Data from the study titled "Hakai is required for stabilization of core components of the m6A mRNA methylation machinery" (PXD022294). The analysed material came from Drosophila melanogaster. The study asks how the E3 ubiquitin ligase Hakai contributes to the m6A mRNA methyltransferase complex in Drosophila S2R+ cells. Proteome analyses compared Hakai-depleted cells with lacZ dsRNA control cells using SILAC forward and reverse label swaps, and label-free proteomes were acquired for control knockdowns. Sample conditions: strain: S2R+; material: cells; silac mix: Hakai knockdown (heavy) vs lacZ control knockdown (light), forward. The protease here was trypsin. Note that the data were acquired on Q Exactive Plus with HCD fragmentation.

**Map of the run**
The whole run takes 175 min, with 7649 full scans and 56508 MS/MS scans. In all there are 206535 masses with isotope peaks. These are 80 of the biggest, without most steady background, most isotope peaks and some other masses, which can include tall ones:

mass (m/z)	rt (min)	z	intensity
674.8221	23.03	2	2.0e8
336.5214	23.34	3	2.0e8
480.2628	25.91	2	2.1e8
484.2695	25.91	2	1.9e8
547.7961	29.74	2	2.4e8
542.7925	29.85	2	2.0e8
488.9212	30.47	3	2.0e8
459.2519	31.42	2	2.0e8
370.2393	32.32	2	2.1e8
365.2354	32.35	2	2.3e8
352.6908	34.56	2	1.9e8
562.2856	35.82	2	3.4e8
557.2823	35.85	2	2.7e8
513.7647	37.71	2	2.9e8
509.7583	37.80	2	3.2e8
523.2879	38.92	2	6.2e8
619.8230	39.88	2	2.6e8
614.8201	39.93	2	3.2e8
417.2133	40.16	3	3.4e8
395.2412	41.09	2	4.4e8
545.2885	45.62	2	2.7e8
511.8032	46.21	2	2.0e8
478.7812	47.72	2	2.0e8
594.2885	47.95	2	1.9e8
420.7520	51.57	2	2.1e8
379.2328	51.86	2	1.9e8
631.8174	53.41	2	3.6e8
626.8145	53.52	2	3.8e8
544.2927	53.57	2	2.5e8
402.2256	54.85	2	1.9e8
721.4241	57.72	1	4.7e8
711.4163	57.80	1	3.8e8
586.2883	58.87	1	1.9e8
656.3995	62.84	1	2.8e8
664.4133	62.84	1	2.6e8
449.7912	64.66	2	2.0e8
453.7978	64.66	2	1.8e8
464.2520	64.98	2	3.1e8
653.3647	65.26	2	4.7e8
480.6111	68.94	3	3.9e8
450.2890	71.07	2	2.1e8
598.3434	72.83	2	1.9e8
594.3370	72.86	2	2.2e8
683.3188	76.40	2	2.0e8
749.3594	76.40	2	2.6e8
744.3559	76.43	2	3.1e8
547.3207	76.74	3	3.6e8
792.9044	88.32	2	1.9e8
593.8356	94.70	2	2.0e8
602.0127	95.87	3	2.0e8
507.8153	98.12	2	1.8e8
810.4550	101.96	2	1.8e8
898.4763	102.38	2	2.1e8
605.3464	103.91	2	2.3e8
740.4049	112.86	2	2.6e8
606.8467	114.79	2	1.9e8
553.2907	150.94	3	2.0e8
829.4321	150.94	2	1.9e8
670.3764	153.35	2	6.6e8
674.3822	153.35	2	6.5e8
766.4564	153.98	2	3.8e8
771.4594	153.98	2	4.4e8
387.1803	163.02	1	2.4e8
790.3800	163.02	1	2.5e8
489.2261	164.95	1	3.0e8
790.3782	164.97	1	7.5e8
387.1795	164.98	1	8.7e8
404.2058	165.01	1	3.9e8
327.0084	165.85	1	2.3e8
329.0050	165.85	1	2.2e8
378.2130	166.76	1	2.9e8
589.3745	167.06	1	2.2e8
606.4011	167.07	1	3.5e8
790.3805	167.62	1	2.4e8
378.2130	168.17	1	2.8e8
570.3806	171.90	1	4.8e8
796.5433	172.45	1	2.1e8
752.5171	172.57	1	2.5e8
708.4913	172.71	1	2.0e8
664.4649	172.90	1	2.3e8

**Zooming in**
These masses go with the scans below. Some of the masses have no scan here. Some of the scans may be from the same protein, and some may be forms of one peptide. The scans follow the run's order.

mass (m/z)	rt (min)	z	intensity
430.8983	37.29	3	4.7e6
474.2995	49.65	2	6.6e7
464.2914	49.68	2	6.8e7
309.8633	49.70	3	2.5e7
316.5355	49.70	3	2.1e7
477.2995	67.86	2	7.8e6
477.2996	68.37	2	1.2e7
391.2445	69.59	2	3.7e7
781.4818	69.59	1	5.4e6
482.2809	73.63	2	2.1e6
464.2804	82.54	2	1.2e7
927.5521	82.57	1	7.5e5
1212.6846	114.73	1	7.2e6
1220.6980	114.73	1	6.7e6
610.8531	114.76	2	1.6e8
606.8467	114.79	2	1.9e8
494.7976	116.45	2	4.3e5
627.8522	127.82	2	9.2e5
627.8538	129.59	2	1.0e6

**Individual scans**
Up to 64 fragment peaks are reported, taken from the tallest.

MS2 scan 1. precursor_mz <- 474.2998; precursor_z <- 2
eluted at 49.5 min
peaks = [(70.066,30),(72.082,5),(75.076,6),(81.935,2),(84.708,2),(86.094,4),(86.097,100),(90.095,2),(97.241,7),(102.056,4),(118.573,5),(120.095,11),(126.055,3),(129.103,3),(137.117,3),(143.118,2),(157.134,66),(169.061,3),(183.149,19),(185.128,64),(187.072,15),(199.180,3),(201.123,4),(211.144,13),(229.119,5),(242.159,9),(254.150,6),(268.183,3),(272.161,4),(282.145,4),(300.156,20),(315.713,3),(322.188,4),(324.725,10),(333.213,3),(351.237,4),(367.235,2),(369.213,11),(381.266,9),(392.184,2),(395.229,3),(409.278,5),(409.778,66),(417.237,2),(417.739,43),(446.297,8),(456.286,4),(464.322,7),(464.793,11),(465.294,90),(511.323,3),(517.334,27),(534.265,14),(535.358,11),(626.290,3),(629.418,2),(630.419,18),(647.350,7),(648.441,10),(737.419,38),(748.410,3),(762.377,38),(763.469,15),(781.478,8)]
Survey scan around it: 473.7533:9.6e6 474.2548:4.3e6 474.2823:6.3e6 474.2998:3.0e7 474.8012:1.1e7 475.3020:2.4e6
Top hit: EGILALR[Label:13C(6)15N(4)]R[Label:13C(6)15N(4)]
Estimated confidence: 0.99
From: Chaperonin containing TCP1 subunit 6 (CCT6, Q9VXQ5)
Peaks accounted for:
86.10  imm(L/I)
465.29  precursor-H2O(2+)
409.78  y7(2+)
185.13  y1
300.16  b3
187.07  b2
763.47  b7
535.36  y4
648.44  y5
324.73  y5(2+)
381.27  y6(2+)
464.32  y3
282.15  b3-H2O
351.24  y2
272.16  a3
102.06  a1
268.18  y4(2+)
395.23  b4-H2O
169.06  b2-H2O

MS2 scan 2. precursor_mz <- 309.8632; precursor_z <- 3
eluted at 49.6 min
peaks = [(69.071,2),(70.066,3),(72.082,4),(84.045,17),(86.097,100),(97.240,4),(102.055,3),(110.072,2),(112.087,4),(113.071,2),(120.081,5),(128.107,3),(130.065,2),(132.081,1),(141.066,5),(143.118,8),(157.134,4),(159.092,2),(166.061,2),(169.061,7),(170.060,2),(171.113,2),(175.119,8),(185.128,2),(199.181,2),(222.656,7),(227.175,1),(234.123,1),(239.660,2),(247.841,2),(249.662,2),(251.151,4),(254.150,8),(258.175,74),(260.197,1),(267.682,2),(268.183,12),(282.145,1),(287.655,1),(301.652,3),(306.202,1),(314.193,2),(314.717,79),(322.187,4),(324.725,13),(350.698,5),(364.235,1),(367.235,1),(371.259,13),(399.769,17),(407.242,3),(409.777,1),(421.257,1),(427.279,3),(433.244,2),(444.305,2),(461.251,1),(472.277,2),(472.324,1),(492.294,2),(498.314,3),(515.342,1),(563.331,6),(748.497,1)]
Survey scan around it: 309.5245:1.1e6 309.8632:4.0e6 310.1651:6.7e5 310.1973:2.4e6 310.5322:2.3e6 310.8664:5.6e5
Compared with scan 1, the neutral mass is about 20.02 Da lighter. Shifted by that mass, divided by the ion's charge: that scan's y3 to 444.31, y4 to 515.34, y4(2+) to 258.18, y5(2+) to 314.72, y6(2+) to 371.26.
Top hit: EGILALRR
Estimated confidence: 0.99
From: Chaperonin containing TCP1 subunit 6 (CCT6, Q9VXQ5)
Peaks accounted for:
86.10  imm(L/I)
314.72  y5(2+)
258.18  y4(2+)
399.77  y7(2+)
84.05  imm(E-H2O)
371.26  y6(2+)
175.12  y1
143.12  GI-CO internal
222.66  y3(2+)
169.06  b2-H2O
157.13  LA-CO internal
112.09  imm(R-NH3)
102.06  a1
498.31  y4-NH3
427.28  y3-NH3
185.13  LA internal
249.66  y4-NH3(2+)
314.19  y2-NH3
199.18  IL-CO internal
171.11  GI internal
247.84  y6(3+)
444.31  y3
306.20  y5-NH3(2+)
282.15  b3-H2O
515.34  y4
227.18  IL internal

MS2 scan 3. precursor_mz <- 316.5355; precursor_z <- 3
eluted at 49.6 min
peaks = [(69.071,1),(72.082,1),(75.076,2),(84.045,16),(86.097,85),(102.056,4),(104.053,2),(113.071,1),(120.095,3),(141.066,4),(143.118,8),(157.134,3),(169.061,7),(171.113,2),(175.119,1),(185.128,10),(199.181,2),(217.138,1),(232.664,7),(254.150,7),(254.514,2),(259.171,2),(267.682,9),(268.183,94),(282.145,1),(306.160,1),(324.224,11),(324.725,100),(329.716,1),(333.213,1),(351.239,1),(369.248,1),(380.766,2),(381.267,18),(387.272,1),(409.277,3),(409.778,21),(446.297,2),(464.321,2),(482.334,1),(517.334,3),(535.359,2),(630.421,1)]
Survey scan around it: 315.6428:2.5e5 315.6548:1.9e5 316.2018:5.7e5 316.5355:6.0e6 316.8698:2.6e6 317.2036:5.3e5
The same neutral mass as scan 1, in a different charge state and at about the same time. Recurring here: that scan's y1, y2, y3, y4, y4(2+), y5(2+), y6(2+) and y7(2+).
Top hit: EGILALR[Label:13C(6)15N(4)]R[Label:13C(6)15N(4)]
Estimated confidence: 0.99
From: Chaperonin containing TCP1 subunit 6 (CCT6, Q9VXQ5)
Peaks accounted for:
324.73  y5(2+)
268.18  y4(2+)
86.10  imm(L/I)
409.78  y7(2+)
381.27  y6(2+)
84.05  imm(E-H2O)
185.13  y1
143.12  GI-CO internal
169.06  b2-H2O
232.66  y3(2+)
102.06  a1
464.32  y3
171.11  GI internal
254.51  y6(3+)
535.36  y4
351.24  y2
282.15  b3-H2O

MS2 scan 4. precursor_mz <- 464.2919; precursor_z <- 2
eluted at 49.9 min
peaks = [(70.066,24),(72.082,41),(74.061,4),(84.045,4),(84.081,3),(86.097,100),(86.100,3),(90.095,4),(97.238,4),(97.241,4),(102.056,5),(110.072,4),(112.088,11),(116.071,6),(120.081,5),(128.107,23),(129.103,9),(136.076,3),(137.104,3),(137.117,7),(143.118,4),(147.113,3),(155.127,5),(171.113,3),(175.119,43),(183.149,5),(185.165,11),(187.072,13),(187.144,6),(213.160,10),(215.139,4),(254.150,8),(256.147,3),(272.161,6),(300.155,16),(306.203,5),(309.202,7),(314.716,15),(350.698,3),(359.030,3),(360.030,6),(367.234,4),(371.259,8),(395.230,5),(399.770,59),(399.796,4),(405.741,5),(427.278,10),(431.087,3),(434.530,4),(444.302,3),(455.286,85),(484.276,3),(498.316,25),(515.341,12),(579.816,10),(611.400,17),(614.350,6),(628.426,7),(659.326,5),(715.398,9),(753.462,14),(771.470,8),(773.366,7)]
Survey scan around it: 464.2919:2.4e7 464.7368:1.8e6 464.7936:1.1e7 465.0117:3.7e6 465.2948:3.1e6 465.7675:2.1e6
The same neutral mass as scan 2, in a different charge state and at about the same time. Shared peaks include scan 2's y1, y3, y4, y5(2+), y6(2+) and y7(2+).
Top hit: EGILALRR
Estimated confidence: 0.99
From: Chaperonin containing TCP1 subunit 6 (CCT6, Q9VXQ5)
Peaks accounted for:
86.10  imm(L/I)
455.29  precursor-H2O(2+)
399.77  y7(2+)
175.12  y1
498.32  y4-NH3
611.40  y5-NH3
300.16  b3
314.72  y5(2+)
753.46  b7
187.07  b2
515.34  y4
112.09  imm(R-NH3)
427.28  y3-NH3
371.26  y6(2+)
628.43  y5
272.16  a3
306.20  y5-NH3(2+)
395.23  b4-H2O
102.06  a1
84.05  imm(E-H2O)
143.12  GI-CO internal
171.11  GI internal
444.30  y3
484.28  b5

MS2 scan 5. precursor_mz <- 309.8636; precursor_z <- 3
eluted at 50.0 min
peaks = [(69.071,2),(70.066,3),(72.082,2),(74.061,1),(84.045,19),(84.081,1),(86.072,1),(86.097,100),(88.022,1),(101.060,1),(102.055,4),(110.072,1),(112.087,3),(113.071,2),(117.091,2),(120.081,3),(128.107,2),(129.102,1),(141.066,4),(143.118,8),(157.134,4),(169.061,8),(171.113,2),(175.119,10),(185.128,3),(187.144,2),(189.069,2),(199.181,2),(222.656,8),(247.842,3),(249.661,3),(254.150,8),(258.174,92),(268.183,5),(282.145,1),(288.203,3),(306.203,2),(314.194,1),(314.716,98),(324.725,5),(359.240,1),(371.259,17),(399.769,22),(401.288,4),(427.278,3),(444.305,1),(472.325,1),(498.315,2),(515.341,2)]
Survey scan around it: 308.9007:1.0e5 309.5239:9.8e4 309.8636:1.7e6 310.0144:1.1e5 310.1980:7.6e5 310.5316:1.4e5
The same neutral mass as scan 4, in a different charge state and at about the same time. Recurring here: that scan's y1, y3, y4, y5(2+), y6(2+) and y7(2+).
Top hit: EGILALRR
Estimated confidence: 0.99
From: Chaperonin containing TCP1 subunit 6 (CCT6, Q9VXQ5)
Peaks accounted for:
86.10  imm(L/I)
314.72  y5(2+)
258.17  y4(2+)
399.77  y7(2+)
84.05  imm(E-H2O)
371.26  y6(2+)
175.12  y1
169.06  b2-H2O
143.12  GI-CO internal
222.66  y3(2+)
102.06  a1
157.13  LA-CO internal
112.09  imm(R-NH3)
249.66  y4-NH3(2+)
185.13  LA internal
427.28  y3-NH3
247.84  y6(3+)
498.32  y4-NH3
306.20  y5-NH3(2+)
171.11  GI internal
515.34  y4
314.19  y2-NH3
282.15  b3-H2O
444.31  y3

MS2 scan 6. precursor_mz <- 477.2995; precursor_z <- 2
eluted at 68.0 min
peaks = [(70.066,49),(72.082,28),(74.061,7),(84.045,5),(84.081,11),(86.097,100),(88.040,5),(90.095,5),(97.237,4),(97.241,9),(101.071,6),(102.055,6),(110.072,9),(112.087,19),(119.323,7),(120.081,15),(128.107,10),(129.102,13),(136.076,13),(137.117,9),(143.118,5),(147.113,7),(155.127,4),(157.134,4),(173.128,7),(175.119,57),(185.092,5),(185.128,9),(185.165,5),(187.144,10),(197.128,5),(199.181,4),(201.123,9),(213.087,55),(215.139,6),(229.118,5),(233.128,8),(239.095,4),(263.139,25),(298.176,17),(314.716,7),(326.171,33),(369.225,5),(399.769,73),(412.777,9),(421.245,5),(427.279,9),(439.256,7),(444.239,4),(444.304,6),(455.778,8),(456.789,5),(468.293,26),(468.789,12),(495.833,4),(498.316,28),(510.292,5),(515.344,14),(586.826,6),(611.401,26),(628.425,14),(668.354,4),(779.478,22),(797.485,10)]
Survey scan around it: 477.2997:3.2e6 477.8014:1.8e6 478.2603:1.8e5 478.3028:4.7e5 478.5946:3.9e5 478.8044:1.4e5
Compared with scan 4, this peptide measures about 26.02 Da heavier. Shared peaks include that scan's y1, y3, y4, y5, y5(2+) and y7(2+). Moved by the same mass: scan 4's b2 to 213.09, b3 to 326.17, b5 to 510.29, b7 to 779.48.
Top hit: [Delta:H(2)C(2)]-EGILALRR
Estimated confidence: 0.85
From: Chaperonin containing TCP1 subunit 6 (CCT6, Q9VXQ5)
Peaks accounted for:
86.10  imm(L/I)
399.77  y7(2+)
175.12  y1
213.09  b2
326.17  b3
498.32  y4-NH3
611.40  y5-NH3
468.29  precursor-H2O(2+)
779.48  b7
112.09  imm(R-NH3)
298.18  a3
515.34  y4
628.43  y5
468.79  precursor-NH3(2+)
427.28  y3-NH3
185.13  LA internal
439.26  b4
314.72  y5(2+)
102.06  imm(E)
444.30  y3
510.29  b5
421.25  b4-H2O
84.05  imm(E-H2O)
185.09  a2
157.13  LA-CO internal

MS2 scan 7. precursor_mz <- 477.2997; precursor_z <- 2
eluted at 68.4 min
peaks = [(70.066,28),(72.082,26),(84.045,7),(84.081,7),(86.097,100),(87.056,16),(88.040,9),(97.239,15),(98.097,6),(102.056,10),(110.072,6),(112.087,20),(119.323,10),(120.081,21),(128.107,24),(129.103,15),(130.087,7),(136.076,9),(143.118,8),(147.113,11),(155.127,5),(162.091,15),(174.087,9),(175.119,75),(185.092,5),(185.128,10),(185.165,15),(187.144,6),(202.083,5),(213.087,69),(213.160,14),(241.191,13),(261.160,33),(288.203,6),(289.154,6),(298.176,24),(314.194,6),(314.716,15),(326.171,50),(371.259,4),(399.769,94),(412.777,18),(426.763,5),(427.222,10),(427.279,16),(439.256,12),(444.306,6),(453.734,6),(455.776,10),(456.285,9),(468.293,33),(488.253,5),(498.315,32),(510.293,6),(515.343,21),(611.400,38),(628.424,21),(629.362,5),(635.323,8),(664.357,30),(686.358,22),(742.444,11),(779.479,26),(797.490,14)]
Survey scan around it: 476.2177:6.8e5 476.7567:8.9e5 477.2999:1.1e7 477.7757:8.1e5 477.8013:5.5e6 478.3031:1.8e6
The same precursor as scan 6 and at about the same time. Shared peaks include that scan's b5, b7, y1, y3, y4, y5, y5(2+) and y7(2+).
Top hit: [Delta:H(2)C(2)]-EGILALRR
Estimated confidence: 0.90
From: Chaperonin containing TCP1 subunit 6 (CCT6, Q9VXQ5)
Peaks accounted for:
86.10  imm(L/I)
399.77  y7(2+)
175.12  y1
213.09  b2
326.17  b3
611.40  y5-NH3
468.29  precursor-H2O(2+)
498.32  y4-NH3
779.48  b7
298.18  a3
515.34  y4
628.42  y5
112.09  imm(R-NH3)
427.28  y3-NH3
314.72  y5(2+)
439.26  b4
102.06  imm(E)
185.13  LA internal
84.05  imm(E-H2O)
510.29  b5
444.31  y3
314.19  y2-NH3
185.09  a2
371.26  y6(2+)

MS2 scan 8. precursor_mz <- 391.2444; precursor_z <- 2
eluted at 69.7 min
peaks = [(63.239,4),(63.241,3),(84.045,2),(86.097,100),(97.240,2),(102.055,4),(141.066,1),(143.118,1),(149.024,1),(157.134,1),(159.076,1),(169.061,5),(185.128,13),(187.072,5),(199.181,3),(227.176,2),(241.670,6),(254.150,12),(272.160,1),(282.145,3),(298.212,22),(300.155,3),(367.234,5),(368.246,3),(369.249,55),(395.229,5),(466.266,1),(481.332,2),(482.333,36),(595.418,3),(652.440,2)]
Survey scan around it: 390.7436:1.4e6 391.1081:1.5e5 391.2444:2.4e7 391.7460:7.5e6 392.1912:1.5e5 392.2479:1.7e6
Relative to scan 3, the neutral mass is about 166.11 Da lighter. The peaks in common include scan 3's y1. Moved by the same mass, divided by the ion's charge: scan 3's y3 to 298.21 (y2 here), y4 to 369.25 (y3 here), y5(2+) to 241.67 (y4(2+) here).
Top hit: EGILALR[Label:13C(6)15N(4)]
Estimated confidence: 0.99
From: Chaperonin containing TCP1 subunit 6 (CCT6, Q9VXQ5)
Peaks accounted for:
86.10  imm(L/I)
369.25  y3
482.33  y4
298.21  y2
185.13  y1
241.67  y4(2+)
187.07  b2
169.06  b2-H2O
395.23  b4-H2O
102.06  a1
282.15  b3-H2O
595.42  y5
300.16  b3
199.18  IL-CO internal
652.44  y6
84.05  imm(E-H2O)
227.18  IL internal
272.16  a3
159.08  a2
466.27  b5-H2O

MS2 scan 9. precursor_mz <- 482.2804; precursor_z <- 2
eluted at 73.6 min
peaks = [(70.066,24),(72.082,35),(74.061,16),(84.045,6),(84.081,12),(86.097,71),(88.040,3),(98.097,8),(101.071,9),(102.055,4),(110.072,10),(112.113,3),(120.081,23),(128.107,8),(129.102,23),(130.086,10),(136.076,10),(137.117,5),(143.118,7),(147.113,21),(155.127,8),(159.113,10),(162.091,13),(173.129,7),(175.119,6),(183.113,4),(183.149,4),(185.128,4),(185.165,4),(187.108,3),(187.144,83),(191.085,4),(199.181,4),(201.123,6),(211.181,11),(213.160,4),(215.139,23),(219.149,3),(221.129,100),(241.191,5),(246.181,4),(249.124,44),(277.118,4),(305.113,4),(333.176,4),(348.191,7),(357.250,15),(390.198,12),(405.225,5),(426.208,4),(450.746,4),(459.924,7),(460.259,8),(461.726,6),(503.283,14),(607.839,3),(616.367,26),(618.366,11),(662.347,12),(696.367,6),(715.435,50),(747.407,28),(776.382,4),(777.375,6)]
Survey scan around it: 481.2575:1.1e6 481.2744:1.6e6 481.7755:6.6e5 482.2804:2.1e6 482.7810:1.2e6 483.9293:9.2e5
Top hit: TFVLINQ[Deamidated]K
Estimated confidence: 0.85
Other contenders: TFVLIN[Deamidated]QK (0.15)
The fragments leave the site open.
From: Chaperonin containing TCP1 subunit 6 (CCT6, Q9VXQ5)
Peaks accounted for, taking the likeliest candidate:
221.13  a2
86.10  imm(L/I)
715.44  y6
249.12  b2
72.08  imm(V)
616.37  y5
129.10  y1-H2O
120.08  imm(F)
147.11  y1
74.06  a1
503.28  y4
390.20  y3
84.08  imm(K-NH3)
130.09  y1-NH3
348.19  b3
213.16  VL internal
185.17  VL-CO internal

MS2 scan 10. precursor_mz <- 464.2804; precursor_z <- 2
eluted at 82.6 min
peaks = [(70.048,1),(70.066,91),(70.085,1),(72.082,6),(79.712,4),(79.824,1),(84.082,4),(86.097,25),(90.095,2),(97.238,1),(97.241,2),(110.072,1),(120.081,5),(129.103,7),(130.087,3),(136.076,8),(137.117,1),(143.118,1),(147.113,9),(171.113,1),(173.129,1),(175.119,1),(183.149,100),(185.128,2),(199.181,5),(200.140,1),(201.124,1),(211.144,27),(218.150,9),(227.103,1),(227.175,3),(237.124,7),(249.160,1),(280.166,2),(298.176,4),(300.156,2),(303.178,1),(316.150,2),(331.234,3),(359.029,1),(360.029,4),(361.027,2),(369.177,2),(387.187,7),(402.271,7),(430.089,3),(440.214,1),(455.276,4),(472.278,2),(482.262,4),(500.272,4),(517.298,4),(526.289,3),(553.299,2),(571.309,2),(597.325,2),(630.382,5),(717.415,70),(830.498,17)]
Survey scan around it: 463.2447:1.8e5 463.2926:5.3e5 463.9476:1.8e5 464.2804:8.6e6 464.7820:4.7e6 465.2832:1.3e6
Top hit: PISLDALAK
Estimated confidence: 0.99
From: Chaperonin containing TCP1 subunit 6 (CCT6, Q9VXQ5)
Peaks accounted for:
183.15  a2
70.07  imm(P)
717.42  y7
211.14  b2
86.10  imm(L/I)
830.50  y8
218.15  y2
147.11  y1
402.27  y4
129.10  y1-H2O
387.19  SLDA internal
630.38  y6
298.18  b3
455.28  precursor-H2O(2+)
517.30  y5
500.27  y5-NH3
84.08  imm(K-NH3)
130.09  y1-NH3
331.23  y3
526.29  b5
597.33  b6
300.16  LDA internal
316.15  SLD internal
185.13  AL internal
280.17  b3-H2O
201.12  y2-NH3
200.14  y2-H2O

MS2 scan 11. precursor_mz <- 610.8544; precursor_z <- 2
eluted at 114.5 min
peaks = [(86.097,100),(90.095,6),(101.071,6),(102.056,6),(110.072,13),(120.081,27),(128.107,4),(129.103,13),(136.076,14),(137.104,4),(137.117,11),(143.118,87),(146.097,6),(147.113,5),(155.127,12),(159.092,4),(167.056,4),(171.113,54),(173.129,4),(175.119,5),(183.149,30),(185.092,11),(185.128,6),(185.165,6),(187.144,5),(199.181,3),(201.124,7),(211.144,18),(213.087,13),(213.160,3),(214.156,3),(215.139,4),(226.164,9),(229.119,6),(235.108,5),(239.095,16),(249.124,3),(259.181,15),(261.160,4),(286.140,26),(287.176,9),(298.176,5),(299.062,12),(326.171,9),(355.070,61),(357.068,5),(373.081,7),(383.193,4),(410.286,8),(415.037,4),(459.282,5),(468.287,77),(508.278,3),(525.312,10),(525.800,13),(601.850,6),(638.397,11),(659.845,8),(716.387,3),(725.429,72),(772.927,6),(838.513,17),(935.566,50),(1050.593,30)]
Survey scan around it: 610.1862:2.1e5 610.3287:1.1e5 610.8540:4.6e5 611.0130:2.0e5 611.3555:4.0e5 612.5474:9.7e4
Top hit: GIDPISLDALAK[Label:13C(6)15N(2)]
Estimated confidence: 0.99
From: Chaperonin containing TCP1 subunit 6 (CCT6, Q9VXQ5)
Peaks accounted for:
86.10  imm(L/I)
143.12  a2
468.29  y9(2+)
725.43  y7
171.11  b2
935.57  y9
183.15  PI-CO internal
1050.59  y10
286.14  b3
211.14  PI internal
838.51  y8
525.80  y10(2+)
213.09  DP internal
155.13  y1
137.12  y1-H2O
638.40  y6
185.09  DP-CO internal
525.31  y5
226.16  y2
326.17  IDP internal
410.29  y4
201.12  IS internal
229.12  ID internal
185.13  AL internal
601.85  precursor-H2O(2+)
459.28  y9-H2O(2+)
298.18  PIS internal
383.19  b4
173.13  IS-CO internal

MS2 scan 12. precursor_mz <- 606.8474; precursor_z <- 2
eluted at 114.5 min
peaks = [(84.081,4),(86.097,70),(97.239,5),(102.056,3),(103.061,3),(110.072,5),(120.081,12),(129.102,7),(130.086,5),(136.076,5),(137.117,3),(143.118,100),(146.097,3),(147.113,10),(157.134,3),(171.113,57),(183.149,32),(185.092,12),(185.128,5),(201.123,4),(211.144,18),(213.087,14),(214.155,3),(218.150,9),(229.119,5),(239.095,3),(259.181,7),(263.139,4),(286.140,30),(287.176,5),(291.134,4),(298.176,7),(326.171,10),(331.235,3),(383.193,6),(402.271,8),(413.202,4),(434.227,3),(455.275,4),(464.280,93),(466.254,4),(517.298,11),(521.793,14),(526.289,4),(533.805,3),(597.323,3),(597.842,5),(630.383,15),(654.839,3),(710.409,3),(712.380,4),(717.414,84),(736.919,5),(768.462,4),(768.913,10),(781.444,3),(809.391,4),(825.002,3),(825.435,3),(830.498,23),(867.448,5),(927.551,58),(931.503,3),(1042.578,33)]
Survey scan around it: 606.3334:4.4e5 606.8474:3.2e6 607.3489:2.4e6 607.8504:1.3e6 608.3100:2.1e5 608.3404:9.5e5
Against scan 11, the neutral mass is about 8.01 Da lighter. Recurring here: scan 11's b2, b3 and b4. Shifted by that mass: scan 11's y1 to 147.11, y2 to 218.15, y4 to 402.27, y5 to 517.30, y6 to 630.38.
Top hit: GIDPISLDALAK
Estimated confidence: 0.99
From: Chaperonin containing TCP1 subunit 6 (CCT6, Q9VXQ5)
Peaks accounted for:
143.12  a2
464.28  y9(2+)
717.41  y7
86.10  imm(L/I)
927.55  y9
171.11  b2
1042.58  y10
183.15  PI-CO internal
286.14  b3
830.50  y8
211.14  PI internal
630.38  y6
213.09  DP internal
521.79  y10(2+)
185.09  DP-CO internal
517.30  y5
326.17  IDP internal
147.11  y1
218.15  y2
402.27  y4
129.10  y1-H2O
298.18  PIS internal
383.19  b4
597.84  precursor-H2O(2+)
185.13  AL internal
229.12  ID internal
130.09  y1-NH3
526.29  PISLD internal
201.12  y2-NH3
455.28  y9-H2O(2+)
84.08  imm(K-NH3)
413.20  DPIS internal
331.24  y3
597.32  PISLDA internal
157.13  AL-CO internal

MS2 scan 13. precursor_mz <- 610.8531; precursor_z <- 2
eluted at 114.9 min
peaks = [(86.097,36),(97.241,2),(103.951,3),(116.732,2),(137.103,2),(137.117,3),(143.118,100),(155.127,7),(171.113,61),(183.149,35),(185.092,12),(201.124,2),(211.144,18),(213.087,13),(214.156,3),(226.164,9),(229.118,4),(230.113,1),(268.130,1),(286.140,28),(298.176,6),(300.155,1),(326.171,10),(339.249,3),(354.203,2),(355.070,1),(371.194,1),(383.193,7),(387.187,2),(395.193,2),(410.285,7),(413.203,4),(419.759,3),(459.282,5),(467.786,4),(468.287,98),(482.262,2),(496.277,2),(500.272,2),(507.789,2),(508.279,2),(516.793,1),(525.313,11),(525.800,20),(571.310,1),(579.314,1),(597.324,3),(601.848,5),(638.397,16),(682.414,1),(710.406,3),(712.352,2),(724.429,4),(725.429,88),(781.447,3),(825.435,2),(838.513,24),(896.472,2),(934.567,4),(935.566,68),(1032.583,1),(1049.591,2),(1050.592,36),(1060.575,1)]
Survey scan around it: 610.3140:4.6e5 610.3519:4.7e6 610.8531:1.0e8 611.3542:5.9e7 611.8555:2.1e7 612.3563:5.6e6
Same precursor as scan 11 and at about the same time. The peaks in common include that scan's y5, y6, y7, y8, y9, y9(2+), y10 and y10(2+).
Top hit: GIDPISLDALAK[Label:13C(6)15N(2)]
Estimated confidence: 0.99
From: Chaperonin containing TCP1 subunit 6 (CCT6, Q9VXQ5)
Peaks accounted for:
143.12  a2
468.29  y9(2+)
725.43  y7
935.57  y9
171.11  b2
1050.59  y10
86.10  imm(L/I)
183.15  PI-CO internal
286.14  b3
838.51  y8
525.80  y10(2+)
211.14  PI internal
638.40  y6
213.09  DP internal
185.09  DP-CO internal
525.31  y5
326.17  IDP internal
226.16  y2
155.13  y1
410.29  y4
383.19  b4
298.18  PIS internal
601.85  precursor-H2O(2+)
459.28  y9-H2O(2+)
413.20  DPIS internal
229.12  ID internal
339.25  y3
137.12  y1-H2O
597.32  PISLDA internal
419.76  y8(2+)
387.19  SLDA internal
496.28  b5
201.12  IS internal
300.16  LDA internal
268.13  b3-H2O
371.19  DALA internal
1032.58  y10-H2O
516.79  y10-H2O(2+)

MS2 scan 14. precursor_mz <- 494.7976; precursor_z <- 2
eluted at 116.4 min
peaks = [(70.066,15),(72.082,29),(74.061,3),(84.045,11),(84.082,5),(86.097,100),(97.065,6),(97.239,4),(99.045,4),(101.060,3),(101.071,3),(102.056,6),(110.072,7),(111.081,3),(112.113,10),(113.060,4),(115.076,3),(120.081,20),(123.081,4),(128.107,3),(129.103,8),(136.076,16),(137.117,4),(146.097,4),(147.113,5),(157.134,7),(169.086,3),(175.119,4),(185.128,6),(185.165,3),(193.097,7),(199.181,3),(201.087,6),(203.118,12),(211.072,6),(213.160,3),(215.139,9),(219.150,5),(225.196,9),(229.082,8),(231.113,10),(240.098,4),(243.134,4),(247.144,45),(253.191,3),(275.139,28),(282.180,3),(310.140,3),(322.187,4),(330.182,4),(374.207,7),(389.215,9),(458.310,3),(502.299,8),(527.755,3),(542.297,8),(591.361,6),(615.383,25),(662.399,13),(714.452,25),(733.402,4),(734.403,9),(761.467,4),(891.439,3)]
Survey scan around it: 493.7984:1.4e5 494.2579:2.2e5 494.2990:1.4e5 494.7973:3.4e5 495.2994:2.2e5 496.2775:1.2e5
Top hit: [Delta:H(2)C(2)]-TFVLINQK
Estimated confidence: 0.70
From: Chaperonin containing TCP1 subunit 6 (CCT6, Q9VXQ5), if the peptide is right
Peaks accounted for:
86.10  imm(L/I)
247.14  a2
72.08  imm(V)
275.14  b2
615.38  y5
714.45  y6
120.08  imm(F)
84.05  imm(Q-NH3)
389.22  y3
502.30  y4
129.10  y1-H2O
374.21  b3
84.08  imm(K-NH3)
147.11  y1
185.17  VL-CO internal
101.07  imm(Q)
213.16  VL internal
74.06  imm(T)

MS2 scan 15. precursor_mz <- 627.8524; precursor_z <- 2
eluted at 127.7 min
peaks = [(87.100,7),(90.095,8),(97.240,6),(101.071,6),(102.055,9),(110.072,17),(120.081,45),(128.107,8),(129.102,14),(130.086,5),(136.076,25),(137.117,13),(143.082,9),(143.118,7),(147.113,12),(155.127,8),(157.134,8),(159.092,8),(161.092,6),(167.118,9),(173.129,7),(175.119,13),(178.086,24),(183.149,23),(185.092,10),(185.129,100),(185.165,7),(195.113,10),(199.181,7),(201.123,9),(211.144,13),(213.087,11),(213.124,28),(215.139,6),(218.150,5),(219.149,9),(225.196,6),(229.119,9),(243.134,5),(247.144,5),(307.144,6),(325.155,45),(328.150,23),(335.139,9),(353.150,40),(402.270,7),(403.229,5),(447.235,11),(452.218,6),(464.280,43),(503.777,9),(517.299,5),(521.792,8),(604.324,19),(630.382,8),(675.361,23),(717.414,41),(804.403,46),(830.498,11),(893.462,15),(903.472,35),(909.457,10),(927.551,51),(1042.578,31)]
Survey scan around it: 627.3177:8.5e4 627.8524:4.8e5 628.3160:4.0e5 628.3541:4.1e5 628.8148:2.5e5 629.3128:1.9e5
Relative to scan 12, the neutral mass is about 42.01 Da heavier. The peaks in common include scan 12's y5, y6, y7, y8, y9, y9(2+), y10 and y10(2+). Moved by the same mass: scan 12's b2 to 213.12, b3 to 328.15.
Top hit: [Acetyl]-GIDPISLDALAK
Estimated confidence: 0.65
From: Chaperonin containing TCP1 subunit 6 (CCT6, Q9VXQ5), if the peptide is right
Peaks accounted for:
185.13  a2
927.55  y9
464.28  y9(2+)
717.41  y7
1042.58  y10
213.12  b2
328.15  b3
129.10  y1-H2O
147.11  y1
830.50  y8
195.11  b2-H2O
201.12  y2-NH3
521.79  y10(2+)
630.38  y6
402.27  y4
517.30  y5
218.15  y2
130.09  y1-NH3

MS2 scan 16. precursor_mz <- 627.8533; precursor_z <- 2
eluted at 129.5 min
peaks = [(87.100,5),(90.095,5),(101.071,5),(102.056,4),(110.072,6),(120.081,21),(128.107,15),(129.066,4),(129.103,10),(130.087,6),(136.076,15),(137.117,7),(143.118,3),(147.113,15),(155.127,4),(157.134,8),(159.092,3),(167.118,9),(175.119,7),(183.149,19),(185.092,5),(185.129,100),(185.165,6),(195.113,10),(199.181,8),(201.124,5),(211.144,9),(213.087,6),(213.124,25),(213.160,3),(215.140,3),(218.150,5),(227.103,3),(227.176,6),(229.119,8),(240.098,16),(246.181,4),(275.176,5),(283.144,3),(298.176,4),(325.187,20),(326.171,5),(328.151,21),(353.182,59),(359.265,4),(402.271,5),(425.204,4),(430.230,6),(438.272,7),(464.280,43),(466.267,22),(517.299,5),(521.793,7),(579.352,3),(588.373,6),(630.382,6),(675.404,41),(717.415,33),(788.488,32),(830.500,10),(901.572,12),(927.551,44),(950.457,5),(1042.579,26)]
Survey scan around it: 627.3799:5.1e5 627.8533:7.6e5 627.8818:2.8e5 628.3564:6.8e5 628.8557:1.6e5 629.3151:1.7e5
Against scan 12, the neutral mass is about 42.01 Da heavier. Recurring here: that scan's y5, y6, y7, y8, y9, y9(2+), y10 and y10(2+). Shifted by that mass: scan 12's b2 to 213.12, b3 to 328.15, b4 to 425.20.
Top hit: [Acetyl]-GIDPISLDALAK
Estimated confidence: 0.70
From: Chaperonin containing TCP1 subunit 6 (CCT6, Q9VXQ5), if the peptide is right
Peaks accounted for:
185.13  a2
927.55  y9
464.28  y9(2+)
717.42  y7
1042.58  y10
213.12  b2
328.15  b3
183.15  PI-CO internal
147.11  y1
129.10  y1-H2O
195.11  b2-H2O
830.50  y8
211.14  PI internal
229.12  ID internal
521.79  y10(2+)
130.09  y1-NH3
630.38  y6
213.09  DP internal
326.17  IDP internal
402.27  y4
218.15  y2
185.09  DP-CO internal
517.30  y5
201.12  y2-NH3
425.20  b4
298.18  PIS internal

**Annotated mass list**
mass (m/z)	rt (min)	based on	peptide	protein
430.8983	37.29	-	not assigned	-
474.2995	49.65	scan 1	EGILALR[Label:13C(6)15N(4)]R[Label:13C(6)15N(4)]	CCT6
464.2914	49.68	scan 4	EGILALRR	CCT6
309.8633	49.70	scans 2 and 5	EGILALRR	CCT6
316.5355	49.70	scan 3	EGILALR[Label:13C(6)15N(4)]R[Label:13C(6)15N(4)]	CCT6
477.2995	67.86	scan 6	[Delta:H(2)C(2)]-EGILALRR	CCT6
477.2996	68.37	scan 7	[Delta:H(2)C(2)]-EGILALRR	CCT6
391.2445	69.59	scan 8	EGILALR[Label:13C(6)15N(4)]	CCT6
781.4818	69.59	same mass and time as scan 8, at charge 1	EGILALR[Label:13C(6)15N(4)]	CCT6
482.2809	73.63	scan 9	TFVLINQ[Deamidated]K (site uncertain)	CCT6
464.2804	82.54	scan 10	PISLDALAK	CCT6
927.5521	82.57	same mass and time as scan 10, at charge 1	PISLDALAK	CCT6
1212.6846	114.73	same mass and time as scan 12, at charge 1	GIDPISLDALAK	CCT6
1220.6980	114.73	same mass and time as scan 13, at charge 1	GIDPISLDALAK[Label:13C(6)15N(2)]	CCT6
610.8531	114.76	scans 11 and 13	GIDPISLDALAK[Label:13C(6)15N(2)]	CCT6
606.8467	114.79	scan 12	GIDPISLDALAK	CCT6
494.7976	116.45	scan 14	[Delta:H(2)C(2)]-TFVLINQK (uncertain)	CCT6, if the peptide is right
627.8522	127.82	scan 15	[Acetyl]-GIDPISLDALAK (uncertain)	CCT6, if the peptide is right
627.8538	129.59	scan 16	[Acetyl]-GIDPISLDALAK (uncertain)	CCT6, if the peptide is right

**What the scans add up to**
- Scans 1, 2, 3, 4, 5, 6, 7, 8, 9, 10, 11, 12 and 13: 5 peptides of Chaperonin containing TCP1 subunit 6 (CCT6, Q9VXQ5). These scans cover residues 290-317 of its 533 residues. Scans 14, 15 and 16 may belong here too.